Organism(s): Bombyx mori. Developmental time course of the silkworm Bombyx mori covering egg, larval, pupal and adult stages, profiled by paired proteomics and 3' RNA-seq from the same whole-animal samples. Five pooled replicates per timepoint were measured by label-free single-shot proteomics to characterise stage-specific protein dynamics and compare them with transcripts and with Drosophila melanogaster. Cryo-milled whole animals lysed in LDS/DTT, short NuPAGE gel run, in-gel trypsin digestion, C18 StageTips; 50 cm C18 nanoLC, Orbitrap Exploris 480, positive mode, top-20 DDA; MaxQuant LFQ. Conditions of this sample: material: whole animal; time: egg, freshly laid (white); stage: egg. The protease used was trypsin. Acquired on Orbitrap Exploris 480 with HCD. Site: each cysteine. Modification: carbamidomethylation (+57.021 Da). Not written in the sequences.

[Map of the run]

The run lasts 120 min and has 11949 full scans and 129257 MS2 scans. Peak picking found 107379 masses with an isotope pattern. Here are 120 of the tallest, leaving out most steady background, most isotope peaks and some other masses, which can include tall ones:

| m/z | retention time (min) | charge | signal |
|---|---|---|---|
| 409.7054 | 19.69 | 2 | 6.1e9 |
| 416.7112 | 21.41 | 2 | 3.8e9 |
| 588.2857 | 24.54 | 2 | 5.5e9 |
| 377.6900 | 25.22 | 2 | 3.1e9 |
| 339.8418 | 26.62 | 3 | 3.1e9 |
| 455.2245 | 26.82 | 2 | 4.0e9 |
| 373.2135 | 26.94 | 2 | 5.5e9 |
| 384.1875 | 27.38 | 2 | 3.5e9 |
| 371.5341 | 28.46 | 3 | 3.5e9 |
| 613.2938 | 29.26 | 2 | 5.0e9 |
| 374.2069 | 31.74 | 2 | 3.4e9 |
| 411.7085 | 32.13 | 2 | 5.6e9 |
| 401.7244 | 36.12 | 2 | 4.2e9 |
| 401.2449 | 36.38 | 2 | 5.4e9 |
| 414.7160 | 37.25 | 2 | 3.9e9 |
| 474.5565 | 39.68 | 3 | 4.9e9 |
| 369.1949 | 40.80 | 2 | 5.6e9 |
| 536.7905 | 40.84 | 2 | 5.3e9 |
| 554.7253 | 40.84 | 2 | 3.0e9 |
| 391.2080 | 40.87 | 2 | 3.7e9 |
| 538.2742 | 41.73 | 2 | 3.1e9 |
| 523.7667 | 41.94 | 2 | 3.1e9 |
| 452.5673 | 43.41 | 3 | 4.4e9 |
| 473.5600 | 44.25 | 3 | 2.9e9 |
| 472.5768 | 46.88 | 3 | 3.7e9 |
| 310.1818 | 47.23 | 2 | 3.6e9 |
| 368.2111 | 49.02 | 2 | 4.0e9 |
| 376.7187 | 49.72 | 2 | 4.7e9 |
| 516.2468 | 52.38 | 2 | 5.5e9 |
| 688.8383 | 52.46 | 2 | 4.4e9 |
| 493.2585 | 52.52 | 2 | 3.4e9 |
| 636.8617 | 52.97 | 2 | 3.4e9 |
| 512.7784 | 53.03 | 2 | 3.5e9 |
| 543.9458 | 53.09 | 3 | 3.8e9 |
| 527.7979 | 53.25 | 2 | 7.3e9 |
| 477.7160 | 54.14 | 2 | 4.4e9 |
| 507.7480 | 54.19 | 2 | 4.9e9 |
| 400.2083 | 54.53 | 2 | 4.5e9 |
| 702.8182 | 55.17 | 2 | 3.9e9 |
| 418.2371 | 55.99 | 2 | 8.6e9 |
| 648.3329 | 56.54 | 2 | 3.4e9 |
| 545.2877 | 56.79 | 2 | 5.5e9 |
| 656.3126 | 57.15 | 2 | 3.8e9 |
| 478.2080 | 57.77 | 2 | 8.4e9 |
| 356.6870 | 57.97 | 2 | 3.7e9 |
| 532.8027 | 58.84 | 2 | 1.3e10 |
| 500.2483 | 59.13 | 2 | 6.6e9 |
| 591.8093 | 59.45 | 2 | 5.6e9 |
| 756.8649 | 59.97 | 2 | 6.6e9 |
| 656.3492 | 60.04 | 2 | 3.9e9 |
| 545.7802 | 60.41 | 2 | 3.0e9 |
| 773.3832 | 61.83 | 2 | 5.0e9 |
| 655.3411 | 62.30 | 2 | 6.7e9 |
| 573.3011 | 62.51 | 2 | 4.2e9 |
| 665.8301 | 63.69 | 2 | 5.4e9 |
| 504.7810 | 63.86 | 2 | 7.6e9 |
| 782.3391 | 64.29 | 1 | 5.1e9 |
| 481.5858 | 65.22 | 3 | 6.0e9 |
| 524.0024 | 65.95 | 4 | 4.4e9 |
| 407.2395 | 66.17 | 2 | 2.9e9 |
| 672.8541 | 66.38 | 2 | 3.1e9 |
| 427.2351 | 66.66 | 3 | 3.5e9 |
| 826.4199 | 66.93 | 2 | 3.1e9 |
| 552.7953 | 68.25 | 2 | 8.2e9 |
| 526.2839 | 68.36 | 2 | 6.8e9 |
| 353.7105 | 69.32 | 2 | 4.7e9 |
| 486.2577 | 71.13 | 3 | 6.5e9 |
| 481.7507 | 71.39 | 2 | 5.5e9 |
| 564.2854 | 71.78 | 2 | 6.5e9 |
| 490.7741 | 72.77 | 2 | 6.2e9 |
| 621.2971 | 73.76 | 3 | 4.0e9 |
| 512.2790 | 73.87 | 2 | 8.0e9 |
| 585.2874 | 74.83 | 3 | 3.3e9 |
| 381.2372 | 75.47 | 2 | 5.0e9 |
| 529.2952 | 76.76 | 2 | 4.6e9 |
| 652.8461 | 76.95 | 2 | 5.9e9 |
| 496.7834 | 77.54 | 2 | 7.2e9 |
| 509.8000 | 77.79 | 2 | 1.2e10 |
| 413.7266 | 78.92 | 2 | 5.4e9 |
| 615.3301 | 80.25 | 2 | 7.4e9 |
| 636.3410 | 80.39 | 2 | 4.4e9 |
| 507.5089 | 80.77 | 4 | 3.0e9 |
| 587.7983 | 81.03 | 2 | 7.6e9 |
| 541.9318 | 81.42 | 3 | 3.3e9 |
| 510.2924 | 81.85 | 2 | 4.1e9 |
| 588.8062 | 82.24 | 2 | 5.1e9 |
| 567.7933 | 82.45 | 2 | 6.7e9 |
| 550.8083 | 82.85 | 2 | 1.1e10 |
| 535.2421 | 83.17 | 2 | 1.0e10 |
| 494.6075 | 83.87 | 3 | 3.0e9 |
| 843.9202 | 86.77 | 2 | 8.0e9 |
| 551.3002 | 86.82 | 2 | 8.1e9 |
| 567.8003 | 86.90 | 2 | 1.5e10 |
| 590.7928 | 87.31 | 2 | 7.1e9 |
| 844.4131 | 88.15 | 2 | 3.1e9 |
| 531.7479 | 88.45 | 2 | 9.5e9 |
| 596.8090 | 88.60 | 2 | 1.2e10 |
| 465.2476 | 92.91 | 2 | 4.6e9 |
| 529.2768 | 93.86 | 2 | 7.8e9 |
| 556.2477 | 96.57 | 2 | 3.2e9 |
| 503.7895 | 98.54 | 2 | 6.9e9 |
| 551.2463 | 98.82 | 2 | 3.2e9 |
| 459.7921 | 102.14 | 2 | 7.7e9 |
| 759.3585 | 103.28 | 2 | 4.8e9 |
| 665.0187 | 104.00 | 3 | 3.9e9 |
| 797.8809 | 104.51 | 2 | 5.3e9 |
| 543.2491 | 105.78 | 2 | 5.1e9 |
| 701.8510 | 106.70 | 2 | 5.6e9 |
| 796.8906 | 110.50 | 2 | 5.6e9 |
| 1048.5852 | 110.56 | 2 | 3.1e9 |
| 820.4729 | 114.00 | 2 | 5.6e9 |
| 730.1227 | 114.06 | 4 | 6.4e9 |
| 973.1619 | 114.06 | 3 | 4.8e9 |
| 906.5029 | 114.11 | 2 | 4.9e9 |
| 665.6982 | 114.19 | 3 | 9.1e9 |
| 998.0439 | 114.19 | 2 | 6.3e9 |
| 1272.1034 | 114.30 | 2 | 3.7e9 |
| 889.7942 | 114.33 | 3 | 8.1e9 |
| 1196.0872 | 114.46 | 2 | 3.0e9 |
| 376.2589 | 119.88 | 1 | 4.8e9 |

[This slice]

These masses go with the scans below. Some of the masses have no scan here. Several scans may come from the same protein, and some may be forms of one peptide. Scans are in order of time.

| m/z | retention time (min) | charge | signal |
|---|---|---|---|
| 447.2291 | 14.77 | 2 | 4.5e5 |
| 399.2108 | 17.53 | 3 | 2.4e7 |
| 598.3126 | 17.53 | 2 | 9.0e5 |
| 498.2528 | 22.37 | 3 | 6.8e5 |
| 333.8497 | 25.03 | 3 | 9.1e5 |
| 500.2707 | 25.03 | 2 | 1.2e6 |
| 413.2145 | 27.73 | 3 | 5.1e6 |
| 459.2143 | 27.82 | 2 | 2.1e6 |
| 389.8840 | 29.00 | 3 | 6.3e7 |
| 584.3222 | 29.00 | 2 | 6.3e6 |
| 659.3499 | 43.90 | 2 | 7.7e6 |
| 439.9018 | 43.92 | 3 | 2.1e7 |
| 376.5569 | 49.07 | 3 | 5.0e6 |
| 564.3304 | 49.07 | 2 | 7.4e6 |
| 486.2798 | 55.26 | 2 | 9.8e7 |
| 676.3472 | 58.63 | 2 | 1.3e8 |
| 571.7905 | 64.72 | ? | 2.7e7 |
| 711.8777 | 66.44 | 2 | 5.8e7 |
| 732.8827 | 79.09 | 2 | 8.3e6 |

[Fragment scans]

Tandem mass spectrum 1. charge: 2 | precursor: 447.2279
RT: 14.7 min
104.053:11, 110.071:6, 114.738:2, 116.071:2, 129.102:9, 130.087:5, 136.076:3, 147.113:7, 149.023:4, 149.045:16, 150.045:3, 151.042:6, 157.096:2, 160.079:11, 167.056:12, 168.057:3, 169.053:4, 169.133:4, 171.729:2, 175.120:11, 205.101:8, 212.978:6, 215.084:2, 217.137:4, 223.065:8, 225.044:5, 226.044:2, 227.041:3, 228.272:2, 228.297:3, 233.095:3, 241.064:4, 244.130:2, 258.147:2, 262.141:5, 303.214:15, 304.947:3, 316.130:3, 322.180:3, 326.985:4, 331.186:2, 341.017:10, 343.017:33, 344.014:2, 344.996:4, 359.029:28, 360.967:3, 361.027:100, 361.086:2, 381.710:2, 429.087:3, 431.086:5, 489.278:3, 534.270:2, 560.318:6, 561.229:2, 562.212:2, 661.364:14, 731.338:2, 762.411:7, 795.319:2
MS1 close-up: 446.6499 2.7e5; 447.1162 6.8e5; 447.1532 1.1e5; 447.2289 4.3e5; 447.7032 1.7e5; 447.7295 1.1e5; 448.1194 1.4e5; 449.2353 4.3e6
Sequence: MTTAADKR [firm, 99%]
Source protein: Stathmin (692907, A0A8R2C7C4)
Assigned peaks: 303.21: y2, 661.36: y6, 104.05: immonium M, 175.12: y1, 205.10: a2, 762.41: y7, 560.32: y5, 489.28: y4, 233.10: b2, 322.18: y6-H2O²⁺, 316.13: b3-H2O, 381.71: y7²⁺, 331.19: y6²⁺, 215.08: b2-H2O, 244.13: internal TAA

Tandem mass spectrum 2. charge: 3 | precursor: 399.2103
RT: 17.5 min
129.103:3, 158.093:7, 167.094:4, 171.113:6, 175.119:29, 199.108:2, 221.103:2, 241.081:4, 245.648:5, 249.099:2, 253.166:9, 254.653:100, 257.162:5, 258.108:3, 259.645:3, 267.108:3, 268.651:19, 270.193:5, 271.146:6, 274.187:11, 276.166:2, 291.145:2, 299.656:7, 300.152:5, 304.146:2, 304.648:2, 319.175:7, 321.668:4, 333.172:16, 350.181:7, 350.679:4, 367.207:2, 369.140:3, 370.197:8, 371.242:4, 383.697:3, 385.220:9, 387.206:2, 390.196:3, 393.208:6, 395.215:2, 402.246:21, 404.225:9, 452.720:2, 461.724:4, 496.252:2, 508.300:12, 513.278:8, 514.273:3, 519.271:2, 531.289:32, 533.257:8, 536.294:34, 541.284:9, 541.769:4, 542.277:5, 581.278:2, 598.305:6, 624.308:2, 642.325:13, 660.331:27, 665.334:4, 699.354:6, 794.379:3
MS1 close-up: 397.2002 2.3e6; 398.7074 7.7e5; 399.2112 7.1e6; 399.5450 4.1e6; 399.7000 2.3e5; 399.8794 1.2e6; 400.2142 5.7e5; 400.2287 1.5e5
Sequence: LREHEEQVR [firm, 99%]
Source protein: Stathmin (692907, A0A8R2C7C4)
Assigned peaks: 536.29: b4, 531.29: y4, 175.12: y1, 660.33: y5, 402.25: y3, 268.65: b4²⁺, 333.17: b5²⁺, 642.33: y5-H2O, 508.30: a4, 274.19: y2, 385.22: y3-NH3, 253.17: b2-NH3, 513.28: y4-H2O, 533.26: y8-NH3²⁺, 158.09: y1-NH3, 393.21: precursor-H2O³⁺, 257.16: y2-NH3, 270.19: b2, 371.24: a3, 665.33: b5, 461.72: b7²⁺, 541.77: y8²⁺, 390.20: y6-H2O²⁺, 794.38: b6, 267.11: internal EH, 258.11: internal EQ, 259.65: b4-H2O²⁺, 519.27: b4-NH3, 249.10: internal EH-H2O, 452.72: b7-H2O²⁺

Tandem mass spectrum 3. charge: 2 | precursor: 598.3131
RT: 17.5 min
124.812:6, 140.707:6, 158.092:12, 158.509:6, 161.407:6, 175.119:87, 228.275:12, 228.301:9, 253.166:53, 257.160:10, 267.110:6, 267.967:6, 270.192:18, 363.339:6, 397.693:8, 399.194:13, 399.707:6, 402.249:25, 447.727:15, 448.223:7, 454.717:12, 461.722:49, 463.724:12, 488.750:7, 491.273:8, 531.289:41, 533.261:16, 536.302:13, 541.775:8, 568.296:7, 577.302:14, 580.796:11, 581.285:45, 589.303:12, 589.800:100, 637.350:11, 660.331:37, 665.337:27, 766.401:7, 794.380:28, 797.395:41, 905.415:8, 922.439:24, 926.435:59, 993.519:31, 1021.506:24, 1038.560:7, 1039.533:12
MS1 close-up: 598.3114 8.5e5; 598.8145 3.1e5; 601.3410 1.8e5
Same neutral mass as scan 2, at another charge and at about the same time. The peaks in common include scan 2's b5, b6, b7²⁺, y1, y3, y4, y5 and y8²⁺.
Sequence: LREHEEQVR [firm, 99%]
Source protein: Stathmin (692907, A0A8R2C7C4)
Assigned peaks: 589.80: precursor-NH3²⁺, 175.12: y1, 926.44: y7, 253.17: b2-NH3, 461.72: b7²⁺, 797.40: y6, 531.29: y4, 660.33: y5, 794.38: b6, 665.34: b5, 402.25: y3, 922.44: b7, 1021.51: b8, 270.19: b2, 533.26: y8-NH3²⁺, 463.72: y7²⁺, 589.30: precursor-H2O²⁺, 158.09: y1-NH3, 454.72: y7-H2O²⁺, 257.16: y2-NH3, 541.78: y8²⁺, 905.42: b7-NH3, 397.69: b6²⁺, 267.11: internal EH

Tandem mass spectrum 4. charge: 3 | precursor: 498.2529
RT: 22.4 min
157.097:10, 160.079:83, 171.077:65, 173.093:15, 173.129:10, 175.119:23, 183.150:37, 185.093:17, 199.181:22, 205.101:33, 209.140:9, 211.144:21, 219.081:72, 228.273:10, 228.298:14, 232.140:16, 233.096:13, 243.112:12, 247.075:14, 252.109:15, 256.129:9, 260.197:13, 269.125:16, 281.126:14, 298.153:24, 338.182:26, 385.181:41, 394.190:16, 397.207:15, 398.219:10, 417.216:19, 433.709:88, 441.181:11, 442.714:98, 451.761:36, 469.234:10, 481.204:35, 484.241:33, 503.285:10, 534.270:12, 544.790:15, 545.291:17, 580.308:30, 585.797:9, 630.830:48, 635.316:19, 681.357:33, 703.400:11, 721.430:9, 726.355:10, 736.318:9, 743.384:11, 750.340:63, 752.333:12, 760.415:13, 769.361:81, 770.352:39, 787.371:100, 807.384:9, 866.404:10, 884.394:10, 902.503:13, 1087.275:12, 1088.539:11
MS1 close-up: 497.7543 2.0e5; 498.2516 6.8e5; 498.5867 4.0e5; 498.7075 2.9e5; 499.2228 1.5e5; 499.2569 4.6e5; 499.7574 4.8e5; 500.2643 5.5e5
Against scan 1, this peptide measures about 599.30 Da heavier. Recurring here: scan 1's b2. Moved by the same mass, divided by the ion's charge: scan 1's y2 to 902.50 (y7 here), y6²⁺ to 630.83 (y11²⁺ here), y7²⁺ to 681.36 (y12²⁺ here).
Sequence: MTTAADKRDENLK [good, 90%]
Source protein: Stathmin (692907, A0A8R2C7C4)
Assigned peaks: 630.83: y11²⁺, 451.76: y7²⁺, 681.36: y12²⁺, 205.10: a2, 580.31: y10²⁺, 545.29: y9²⁺+i, 544.79: y9²⁺, 902.50: y7, 233.10: b2, 260.20: y2, 503.29: y4

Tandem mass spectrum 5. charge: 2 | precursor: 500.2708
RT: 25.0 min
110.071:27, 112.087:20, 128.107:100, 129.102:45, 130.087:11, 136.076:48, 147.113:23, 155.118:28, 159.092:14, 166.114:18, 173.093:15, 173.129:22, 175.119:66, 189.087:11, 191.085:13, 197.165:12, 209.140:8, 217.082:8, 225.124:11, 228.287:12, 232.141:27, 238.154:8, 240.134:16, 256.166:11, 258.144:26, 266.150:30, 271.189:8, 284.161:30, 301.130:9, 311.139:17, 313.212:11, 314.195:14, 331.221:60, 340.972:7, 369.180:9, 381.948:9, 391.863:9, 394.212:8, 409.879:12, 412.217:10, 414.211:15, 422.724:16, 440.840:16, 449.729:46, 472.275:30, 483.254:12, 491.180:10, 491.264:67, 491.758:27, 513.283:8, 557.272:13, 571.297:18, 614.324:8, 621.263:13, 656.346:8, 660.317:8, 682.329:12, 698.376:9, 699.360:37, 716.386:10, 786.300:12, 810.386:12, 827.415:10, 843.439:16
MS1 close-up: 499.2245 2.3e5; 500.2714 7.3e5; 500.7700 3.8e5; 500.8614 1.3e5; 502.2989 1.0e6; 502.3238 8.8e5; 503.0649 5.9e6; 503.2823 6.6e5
Sequence: [Acetyl]-LQQAADRR [good, 90%]
Source protein: Stathmin (692907, A0A8R2C7C4)
Assigned peaks: 128.11: a1, 491.26: precursor-H2O²⁺, 175.12: y1, 331.22: y2, 699.36: y6-NH3, 284.16: b2, 266.15: b2-H2O, 491.76: precursor-NH3²⁺, 112.09: immonium R-NH3, 571.30: y5-NH3, 422.72: y7²⁺, 414.21: y7-NH3²⁺, 314.20: y2-NH3, 483.25: b4, 256.17: a2, 313.21: y2-H2O, 827.42: y7-NH3, 716.39: y6, 412.22: b3, 698.38: y6-H2O, 394.21: b3-H2O

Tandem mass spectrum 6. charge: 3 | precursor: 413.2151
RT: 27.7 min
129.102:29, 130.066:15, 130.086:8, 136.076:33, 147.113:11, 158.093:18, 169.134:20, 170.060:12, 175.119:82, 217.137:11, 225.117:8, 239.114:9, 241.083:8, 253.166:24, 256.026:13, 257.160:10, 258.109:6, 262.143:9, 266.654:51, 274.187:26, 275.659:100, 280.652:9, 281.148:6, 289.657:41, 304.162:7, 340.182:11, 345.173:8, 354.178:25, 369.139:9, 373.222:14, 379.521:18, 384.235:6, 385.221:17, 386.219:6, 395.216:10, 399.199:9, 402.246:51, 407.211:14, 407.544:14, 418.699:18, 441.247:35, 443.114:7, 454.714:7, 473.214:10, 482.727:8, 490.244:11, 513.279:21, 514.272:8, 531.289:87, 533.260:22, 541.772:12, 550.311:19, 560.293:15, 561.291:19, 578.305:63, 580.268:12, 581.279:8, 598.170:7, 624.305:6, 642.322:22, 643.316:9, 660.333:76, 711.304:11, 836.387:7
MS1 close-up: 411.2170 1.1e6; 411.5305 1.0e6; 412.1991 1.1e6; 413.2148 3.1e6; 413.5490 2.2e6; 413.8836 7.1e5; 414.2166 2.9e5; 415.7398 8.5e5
Compared with scan 3, this peptide measures about 42.01 Da heavier. The peaks in common include scan 3's y1, y3, y4, y5 and y8²⁺. Shifted by that mass, divided by the ion's charge: scan 3's b6 to 836.39, b6²⁺ to 418.70, b7²⁺ to 482.73.
Sequence: [Acetyl]-LREHEEQVR [good, 90%]
Source protein: Stathmin (692907, A0A8R2C7C4)
Assigned peaks: 531.29: y4, 175.12: y1, 660.33: y5, 578.31: b4, 402.25: y3, 289.66: b4²⁺, 441.25: b3, 274.19: y2, 354.18: b5²⁺, 642.32: y5-H2O, 533.26: y8-NH3²⁺, 513.28: y4-H2O, 550.31: a4, 418.70: b6²⁺, 158.09: y1-NH3, 385.22: y3-NH3, 560.29: b4-H2O, 407.54: precursor-NH3³⁺, 407.21: precursor-H2O³⁺, 541.77: y8²⁺, 257.16: y2-NH3, 399.20: y6²⁺, 280.65: b4-H2O²⁺, 482.73: b7²⁺, 345.17: b5-H2O²⁺, 836.39: b6, 454.71: y7-H2O²⁺, 258.11: internal EQ, 384.24: y3-H2O

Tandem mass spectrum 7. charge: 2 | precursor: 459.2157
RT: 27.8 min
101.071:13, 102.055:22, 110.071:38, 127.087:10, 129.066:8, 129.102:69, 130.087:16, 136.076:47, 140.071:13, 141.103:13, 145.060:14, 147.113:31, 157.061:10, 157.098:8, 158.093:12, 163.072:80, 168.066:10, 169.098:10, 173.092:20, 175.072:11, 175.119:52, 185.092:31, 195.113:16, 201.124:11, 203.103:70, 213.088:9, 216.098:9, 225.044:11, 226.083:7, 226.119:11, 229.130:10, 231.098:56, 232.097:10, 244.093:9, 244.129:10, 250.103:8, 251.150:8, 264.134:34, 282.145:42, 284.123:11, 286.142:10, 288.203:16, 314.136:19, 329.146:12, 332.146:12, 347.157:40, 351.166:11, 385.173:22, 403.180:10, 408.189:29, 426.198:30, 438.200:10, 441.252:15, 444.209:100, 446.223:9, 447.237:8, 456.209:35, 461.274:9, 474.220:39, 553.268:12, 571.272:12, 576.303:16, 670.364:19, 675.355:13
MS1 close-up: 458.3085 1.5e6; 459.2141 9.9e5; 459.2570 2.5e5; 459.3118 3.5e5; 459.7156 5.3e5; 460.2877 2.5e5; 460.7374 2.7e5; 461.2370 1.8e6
Sequence: TETAAPPSSG [firm, 99%]
Source protein: Stathmin (692907, A0A8R2C7C4)
Assigned peaks: 444.21: y5, 163.07: y2, 203.10: a2, 231.10: b2, 282.15: internal PPS, 347.16: y4, 474.22: b5, 456.21: b5-H2O, 264.13: internal PPS-H2O, 185.09: internal PS, 426.20: y5-H2O, 385.17: b4-H2O, 102.06: immonium E, 173.09: internal TA, 314.14: b3-H2O, 195.11: internal PP, 145.06: y2-H2O, 141.10: internal AP-CO, 332.15: b3, 571.27: b6, 329.15: y4-H2O, 175.07: internal SS, 226.12: internal TAA-H2O, 157.06: internal SS-H2O, 244.13: internal TAA, 169.10: internal AP, 403.18: b4, 446.22: a5, 213.09: b2-H2O, 157.10: internal PS-CO, 250.10: y3

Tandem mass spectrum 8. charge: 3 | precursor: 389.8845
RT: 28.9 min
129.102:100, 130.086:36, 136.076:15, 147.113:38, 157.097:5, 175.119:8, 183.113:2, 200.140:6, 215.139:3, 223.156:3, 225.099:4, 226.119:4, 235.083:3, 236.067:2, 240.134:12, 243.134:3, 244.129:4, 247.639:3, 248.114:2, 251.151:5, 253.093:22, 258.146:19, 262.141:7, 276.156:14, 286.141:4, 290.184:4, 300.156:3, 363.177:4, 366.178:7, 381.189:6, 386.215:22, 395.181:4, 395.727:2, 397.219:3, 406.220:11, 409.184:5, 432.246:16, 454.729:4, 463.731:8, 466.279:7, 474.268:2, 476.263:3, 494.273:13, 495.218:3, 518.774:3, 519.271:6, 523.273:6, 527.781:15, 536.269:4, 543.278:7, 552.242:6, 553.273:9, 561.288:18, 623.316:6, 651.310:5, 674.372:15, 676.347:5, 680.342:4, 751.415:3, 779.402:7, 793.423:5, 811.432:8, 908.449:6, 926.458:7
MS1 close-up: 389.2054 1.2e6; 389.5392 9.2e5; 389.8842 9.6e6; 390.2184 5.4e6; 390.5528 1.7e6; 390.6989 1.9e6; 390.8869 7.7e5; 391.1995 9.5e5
Sequence: LKDHLEGVEK [firm, 99%]
Source protein: Stathmin (692907, A0A8R2C7C4)
Assigned peaks: 129.10: y1-H2O, 147.11: y1, 130.09: y1-NH3, 253.09: internal DH, 258.15: y2-H2O, 561.29: y5, 432.25: y4, 674.37: y6, 527.78: y9²⁺, 276.16: y2, 494.27: b4, 406.22: y7²⁺, 463.73: y8²⁺, 811.43: y7, 466.28: a4, 366.18: internal DHL, 543.28: y5-H2O, 926.46: y8, 381.19: internal KDH, 519.27: y9-NH3²⁺, 908.45: y8-H2O, 251.15: internal HL, 793.42: b7, 157.10: internal GV, 225.10: internal DH-CO, 454.73: y8-H2O²⁺, 244.13: internal KD, 286.14: internal EGV, 397.22: b7²⁺, 518.77: y9-H2O²⁺, 300.16: internal LEG, 495.22: internal DHLE, 215.14: internal LE-CO, 243.13: internal LE, 247.64: b4²⁺, 476.26: b4-H2O, 223.16: internal HL-CO

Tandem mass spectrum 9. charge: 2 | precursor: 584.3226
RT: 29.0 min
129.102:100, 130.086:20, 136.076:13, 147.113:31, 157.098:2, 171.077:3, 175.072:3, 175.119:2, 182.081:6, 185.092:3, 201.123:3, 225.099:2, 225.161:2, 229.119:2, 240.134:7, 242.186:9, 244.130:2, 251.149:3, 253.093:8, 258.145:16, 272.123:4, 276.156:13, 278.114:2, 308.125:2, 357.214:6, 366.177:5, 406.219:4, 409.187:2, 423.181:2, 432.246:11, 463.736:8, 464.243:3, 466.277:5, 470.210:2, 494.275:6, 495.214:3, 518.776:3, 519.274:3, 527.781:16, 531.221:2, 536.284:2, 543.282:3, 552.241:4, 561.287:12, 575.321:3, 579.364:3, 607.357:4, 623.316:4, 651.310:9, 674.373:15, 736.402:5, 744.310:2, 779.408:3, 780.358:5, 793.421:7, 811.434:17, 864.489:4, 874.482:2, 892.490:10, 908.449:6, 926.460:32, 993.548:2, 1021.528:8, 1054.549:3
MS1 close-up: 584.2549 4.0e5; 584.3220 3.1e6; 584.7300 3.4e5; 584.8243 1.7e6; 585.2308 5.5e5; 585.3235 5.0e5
Same neutral mass as scan 8, at another charge and at about the same time. The peaks in common include that scan's y4, y5, y6, y7, y7²⁺, y8, y8²⁺ and y9²⁺.
Sequence: LKDHLEGVEK [firm, 99%]
Source protein: Stathmin (692907, A0A8R2C7C4)
Assigned peaks: 129.10: y1-H2O, 926.46: y8, 147.11: y1, 130.09: y1-NH3, 811.43: y7, 258.15: y2-H2O, 527.78: y9²⁺, 674.37: y6, 276.16: y2, 561.29: y5, 432.25: y4, 892.49: b8, 242.19: b2, 1021.53: b9, 463.74: y8²⁺, 253.09: internal DH, 793.42: b7, 494.28: b4, 357.21: b3, 908.45: y8-H2O, 366.18: internal DHL, 736.40: b6, 466.28: a4, 864.49: a8, 406.22: y7²⁺, 607.36: b5, 251.15: internal HL, 1054.55: y9, 519.27: y9-H2O²⁺+i, 575.32: precursor-H2O²⁺, 518.78: y9-H2O²⁺, 201.12: internal VE-CO, 543.28: y5-H2O, 579.36: a5, 225.10: internal DH-CO, 244.13: internal KD, 229.12: internal VE, 874.48: b8-H2O, 225.16: b2-NH3, 157.10: internal GV

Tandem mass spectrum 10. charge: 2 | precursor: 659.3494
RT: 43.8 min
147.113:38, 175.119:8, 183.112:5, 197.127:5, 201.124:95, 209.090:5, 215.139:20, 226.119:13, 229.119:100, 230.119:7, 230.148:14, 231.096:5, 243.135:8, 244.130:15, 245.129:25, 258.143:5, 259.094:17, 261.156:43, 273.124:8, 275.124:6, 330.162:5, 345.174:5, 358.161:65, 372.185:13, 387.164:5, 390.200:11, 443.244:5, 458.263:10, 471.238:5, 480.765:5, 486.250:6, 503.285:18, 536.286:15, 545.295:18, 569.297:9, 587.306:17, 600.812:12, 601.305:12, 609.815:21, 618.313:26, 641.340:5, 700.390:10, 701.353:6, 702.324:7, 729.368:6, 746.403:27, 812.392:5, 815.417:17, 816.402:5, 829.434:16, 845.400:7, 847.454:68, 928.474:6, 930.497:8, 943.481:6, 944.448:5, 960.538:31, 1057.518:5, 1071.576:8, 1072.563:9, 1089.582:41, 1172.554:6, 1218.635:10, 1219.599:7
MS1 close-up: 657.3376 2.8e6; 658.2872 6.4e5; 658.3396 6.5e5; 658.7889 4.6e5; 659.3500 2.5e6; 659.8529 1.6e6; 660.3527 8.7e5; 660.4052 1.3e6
Sequence: VEEITKDIENK [firm, 99%]
Source protein: Stathmin (692907, A0A8R2C7C4)
Assigned peaks: 229.12: b2, 201.12: a2, 847.45: y7, 358.16: b3, 261.16: y2, 1089.58: y9, 147.11: y1, 960.54: y8, 746.40: y6, 618.31: y5, 609.82: y10²⁺, 215.14: internal IT, 545.30: y9²⁺, 503.29: y4, 815.42: b7, 259.09: internal EE, 244.13: y2-NH3, 536.29: y9-H2O²⁺, 372.19: y3-H2O, 601.31: y10-NH3²⁺, 600.81: y10-H2O²⁺, 390.20: y3, 1218.64: y10, 458.26: internal ITKD, 700.39: b6, 1072.56: y9-NH3, 1071.58: y9-H2O, 243.14: internal EI, 231.10: internal EE-CO

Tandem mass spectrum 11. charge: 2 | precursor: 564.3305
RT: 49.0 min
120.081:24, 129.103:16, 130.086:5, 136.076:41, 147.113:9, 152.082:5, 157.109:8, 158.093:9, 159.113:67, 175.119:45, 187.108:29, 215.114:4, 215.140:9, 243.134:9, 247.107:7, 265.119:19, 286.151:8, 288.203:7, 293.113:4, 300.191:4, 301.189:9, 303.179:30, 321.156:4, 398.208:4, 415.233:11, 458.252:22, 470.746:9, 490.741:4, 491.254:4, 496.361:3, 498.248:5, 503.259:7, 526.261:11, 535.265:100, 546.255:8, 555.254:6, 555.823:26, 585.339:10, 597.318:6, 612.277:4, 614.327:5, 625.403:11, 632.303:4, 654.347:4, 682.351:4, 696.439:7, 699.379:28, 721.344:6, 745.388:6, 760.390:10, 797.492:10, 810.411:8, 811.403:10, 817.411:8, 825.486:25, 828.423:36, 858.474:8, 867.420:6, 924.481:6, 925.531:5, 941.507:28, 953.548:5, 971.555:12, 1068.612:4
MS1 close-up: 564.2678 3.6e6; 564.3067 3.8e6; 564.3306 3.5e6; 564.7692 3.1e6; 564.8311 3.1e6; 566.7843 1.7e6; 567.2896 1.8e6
Sequence: RLLIEAEQR [firm, 99%]
Source protein: Stathmin (692907, A0A8R2C7C4)
Assigned peaks: 175.12: y1, 303.18: y2, 555.82: precursor-NH3²⁺, 825.49: b7, 971.56: y8, 625.40: b5, 797.49: a7, 158.09: y1-NH3, 157.11: y1-H2O, 286.15: y2-NH3, 858.47: y7, 696.44: b6, 503.26: y4, 745.39: y6, 953.55: b8, 632.30: y5, 496.36: b4
Probable co-eluting peptide: SVIENGINGPK, charge 2, m/z 564.31; its peaks: 147.11: y1, 187.11: b2, 300.19: b3, 301.19: y3, 415.23: y4, 585.34: y6, 699.38: y7, 828.42: y8, 941.51: y9

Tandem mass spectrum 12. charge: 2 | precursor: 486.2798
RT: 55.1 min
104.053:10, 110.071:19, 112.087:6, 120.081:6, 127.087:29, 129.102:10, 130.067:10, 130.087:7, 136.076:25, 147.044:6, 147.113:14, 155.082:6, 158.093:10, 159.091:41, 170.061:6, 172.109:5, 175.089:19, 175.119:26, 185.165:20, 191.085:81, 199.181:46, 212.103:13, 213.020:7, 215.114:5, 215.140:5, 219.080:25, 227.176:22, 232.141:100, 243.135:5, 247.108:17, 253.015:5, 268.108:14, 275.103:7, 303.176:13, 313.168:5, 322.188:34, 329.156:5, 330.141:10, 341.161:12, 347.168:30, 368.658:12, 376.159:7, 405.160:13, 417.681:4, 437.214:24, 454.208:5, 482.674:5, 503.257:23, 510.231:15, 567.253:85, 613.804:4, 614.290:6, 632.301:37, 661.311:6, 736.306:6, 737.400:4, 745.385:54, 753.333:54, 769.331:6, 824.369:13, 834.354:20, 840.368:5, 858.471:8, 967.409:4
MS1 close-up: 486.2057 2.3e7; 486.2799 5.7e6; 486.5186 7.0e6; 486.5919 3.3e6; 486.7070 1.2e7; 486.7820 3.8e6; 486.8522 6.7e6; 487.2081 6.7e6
Against scan 11, the neutral mass is about 156.10 Da lighter. The peaks in common include scan 11's y1, y2, y4, y5, y6 and y7.
Sequence: LLIEAEQR [firm, 99%]
Source protein: Stathmin (692907, A0A8R2C7C4)
Assigned peaks: 745.39: y6, 199.18: a2, 632.30: y5, 175.12: y1, 503.26: y4, 227.18: b2, 303.18: y2, 158.09: y1-NH3, 858.47: y7, 614.29: y5-H2O, 112.09: immonium R-NH3

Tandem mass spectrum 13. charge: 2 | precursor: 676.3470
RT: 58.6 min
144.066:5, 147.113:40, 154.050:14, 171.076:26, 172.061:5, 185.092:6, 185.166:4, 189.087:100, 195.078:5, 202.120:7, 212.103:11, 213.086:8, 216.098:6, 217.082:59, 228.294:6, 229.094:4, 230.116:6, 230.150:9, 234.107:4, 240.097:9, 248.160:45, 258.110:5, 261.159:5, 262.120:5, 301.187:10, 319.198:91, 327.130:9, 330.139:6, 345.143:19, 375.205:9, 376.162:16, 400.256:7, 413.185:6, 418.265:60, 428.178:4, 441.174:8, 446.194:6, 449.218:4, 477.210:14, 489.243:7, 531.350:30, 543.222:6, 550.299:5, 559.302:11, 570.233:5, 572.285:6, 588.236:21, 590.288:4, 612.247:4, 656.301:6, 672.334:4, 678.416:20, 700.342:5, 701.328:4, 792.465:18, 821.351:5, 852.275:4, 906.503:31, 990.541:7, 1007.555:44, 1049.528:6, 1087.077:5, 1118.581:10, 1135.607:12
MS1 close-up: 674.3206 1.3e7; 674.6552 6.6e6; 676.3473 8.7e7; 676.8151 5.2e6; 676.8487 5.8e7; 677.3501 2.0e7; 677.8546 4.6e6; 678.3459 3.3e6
Sequence: SEQTNNFIVATK [firm, 99%]
Source protein: Stathmin (692907, A0A8R2C7C4)
Assigned peaks: 189.09: a2, 319.20: y3, 418.27: y4, 217.08: b2, 248.16: y2, 1007.56: y9, 147.11: y1, 906.50: y8, 531.35: y5, 678.42: y6, 345.14: b3, 792.47: y7, 376.16: internal NNF, 477.21: internal TNNF, 1135.61: y10, 212.10: internal QT-H2O, 559.30: y10-H2O²⁺, 1118.58: y10-NH3, 301.19: y3-H2O, 240.10: internal EQ-H2O, 230.15: y2-H2O, 327.13: b3-H2O, 375.21: internal NFI, 400.26: y4-H2O, 202.12: internal QT-CO, 990.54: y9-NH3, 489.24: internal NNFI, 230.12: internal QT, 216.10: internal TN, 446.19: b4, 330.14: internal TNN, 821.35: b7, 262.12: internal NF, 258.11: internal EQ, 261.16: internal FI, 229.09: internal NN, 428.18: b4-H2O

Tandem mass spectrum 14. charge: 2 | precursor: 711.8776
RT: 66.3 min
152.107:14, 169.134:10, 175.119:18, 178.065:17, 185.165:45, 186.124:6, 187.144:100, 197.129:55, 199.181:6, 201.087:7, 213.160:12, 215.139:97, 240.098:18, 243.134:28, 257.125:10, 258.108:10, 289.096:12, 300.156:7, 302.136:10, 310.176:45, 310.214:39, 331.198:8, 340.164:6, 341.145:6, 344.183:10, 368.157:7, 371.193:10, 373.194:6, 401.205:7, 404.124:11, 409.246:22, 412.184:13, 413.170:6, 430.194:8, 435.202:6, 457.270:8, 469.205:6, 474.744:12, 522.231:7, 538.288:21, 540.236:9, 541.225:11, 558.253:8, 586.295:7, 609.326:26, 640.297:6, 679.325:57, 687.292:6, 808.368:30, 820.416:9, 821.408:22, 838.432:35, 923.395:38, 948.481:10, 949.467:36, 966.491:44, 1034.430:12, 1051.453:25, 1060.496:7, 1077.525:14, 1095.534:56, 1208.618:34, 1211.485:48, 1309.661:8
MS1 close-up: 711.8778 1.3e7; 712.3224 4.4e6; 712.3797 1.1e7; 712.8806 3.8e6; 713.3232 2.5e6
Sequence: LTLEQQTAEVYK [firm, 99%]
Source protein: Stathmin (692907, A0A8R2C7C4)
Assigned peaks: 187.14: a2, 215.14: b2, 1095.53: y9, 197.13: b2-H2O, 310.18: y2, 966.49: y8, 310.21: b3-H2O, 949.47: y8-NH3, 838.43: y7, 1208.62: y10, 243.13: internal LE, 609.33: y5, 409.25: y3, 821.41: y7-NH3, 538.29: y4, 240.10: internal EQ-H2O, 1077.53: y9-H2O, 474.74: y8-H2O²⁺, 371.19: internal LEQ, 302.14: internal TAE, 258.11: internal EQ, 257.13: internal QQ, 948.48: y8-H2O, 344.18: internal TLE, 820.42: y7-H2O, 1309.66: y11, 430.19: internal QTAE, 457.27: b4, 401.21: internal TAEV, 201.09: internal AE, 300.16: internal AEV

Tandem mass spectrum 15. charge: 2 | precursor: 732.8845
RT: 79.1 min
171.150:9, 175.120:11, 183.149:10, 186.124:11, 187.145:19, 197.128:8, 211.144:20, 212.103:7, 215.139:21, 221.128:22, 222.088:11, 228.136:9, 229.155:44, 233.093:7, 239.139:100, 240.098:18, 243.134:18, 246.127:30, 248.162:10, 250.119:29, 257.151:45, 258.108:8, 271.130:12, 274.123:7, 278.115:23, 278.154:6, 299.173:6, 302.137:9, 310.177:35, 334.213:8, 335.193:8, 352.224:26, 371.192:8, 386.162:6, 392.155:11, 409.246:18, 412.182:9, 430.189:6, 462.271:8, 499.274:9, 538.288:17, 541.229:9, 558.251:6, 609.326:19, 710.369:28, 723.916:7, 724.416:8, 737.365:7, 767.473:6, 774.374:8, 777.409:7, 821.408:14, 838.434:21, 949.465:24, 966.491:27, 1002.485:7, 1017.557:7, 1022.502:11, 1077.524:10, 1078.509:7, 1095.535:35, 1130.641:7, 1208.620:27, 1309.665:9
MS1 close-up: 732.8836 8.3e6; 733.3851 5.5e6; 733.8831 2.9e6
Relative to scan 14, the neutral mass is about 42.01 Da heavier. Recurring here: scan 14's y3, y4, y5, y7, y8, y9, y10 and y11. Moved by the same mass: scan 14's b2 to 257.15, b4 to 499.27.
Sequence: [Acetyl]-LTLEQQTAEVYK [good, 85%]
Source protein: Stathmin (692907, A0A8R2C7C4)
Assigned peaks: 239.14: b2-H2O, 257.15: b2, 229.16: a2, 1095.54: y9, 310.18: y2, 710.37: y6, 966.49: y8, 1208.62: y10, 352.22: b3-H2O, 949.47: y8-NH3, 838.43: y7, 215.14: internal TL, 609.33: y5, 187.15: internal TL-CO, 240.10: internal EQ-H2O, 409.25: y3, 243.13: internal LE, 538.29: y4, 821.41: y7-NH3, 1077.52: y9-H2O, 1309.67: y11, 302.14: internal TAE, 499.27: b4, 258.11: internal EQ, 197.13: internal TL-H2O, 371.19: internal LEQ, 1078.51: y9-NH3

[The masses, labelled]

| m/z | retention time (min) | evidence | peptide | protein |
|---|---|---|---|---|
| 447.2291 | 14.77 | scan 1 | MTTAADKR | Stathmin (A0A8R2C7C4) |
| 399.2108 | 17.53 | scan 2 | LREHEEQVR | Stathmin (A0A8R2C7C4) |
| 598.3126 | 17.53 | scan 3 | LREHEEQVR | Stathmin (A0A8R2C7C4) |
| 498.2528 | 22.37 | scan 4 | MTTAADKRDENLK | Stathmin (A0A8R2C7C4) |
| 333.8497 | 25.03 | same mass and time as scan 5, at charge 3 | [Acetyl]-LQQAADRR | Stathmin (A0A8R2C7C4) |
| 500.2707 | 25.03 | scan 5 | [Acetyl]-LQQAADRR | Stathmin (A0A8R2C7C4) |
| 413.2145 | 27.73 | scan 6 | [Acetyl]-LREHEEQVR | Stathmin (A0A8R2C7C4) |
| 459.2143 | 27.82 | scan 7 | TETAAPPSSG | Stathmin (A0A8R2C7C4) |
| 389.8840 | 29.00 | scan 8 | LKDHLEGVEK | Stathmin (A0A8R2C7C4) |
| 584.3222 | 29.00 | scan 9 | LKDHLEGVEK | Stathmin (A0A8R2C7C4) |
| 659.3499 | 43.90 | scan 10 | VEEITKDIENK | Stathmin (A0A8R2C7C4) |
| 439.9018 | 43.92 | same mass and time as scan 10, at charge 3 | VEEITKDIENK | Stathmin (A0A8R2C7C4) |
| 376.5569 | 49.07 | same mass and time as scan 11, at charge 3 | RLLIEAEQR | Stathmin (A0A8R2C7C4) |
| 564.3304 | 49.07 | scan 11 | RLLIEAEQR | Stathmin (A0A8R2C7C4) |
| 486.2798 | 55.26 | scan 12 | LLIEAEQR | Stathmin (A0A8R2C7C4) |
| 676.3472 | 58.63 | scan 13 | SEQTNNFIVATK | Stathmin (A0A8R2C7C4) |
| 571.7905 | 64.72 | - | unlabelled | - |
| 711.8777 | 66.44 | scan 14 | LTLEQQTAEVYK | Stathmin (A0A8R2C7C4) |
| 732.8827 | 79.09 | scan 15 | [Acetyl]-LTLEQQTAEVYK | Stathmin (A0A8R2C7C4) |

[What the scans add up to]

- Scans 1, 2, 3, 4, 5, 6, 7, 8, 9, 10, 11, 12, 13, 14 and 15: 11 peptides of Stathmin (692907, A0A8R2C7C4). These scans cover residues 131-142, 167-176, 179-190, 196-208, 214-222, 243-258, 279-289 and 326-335 of its 335 residues.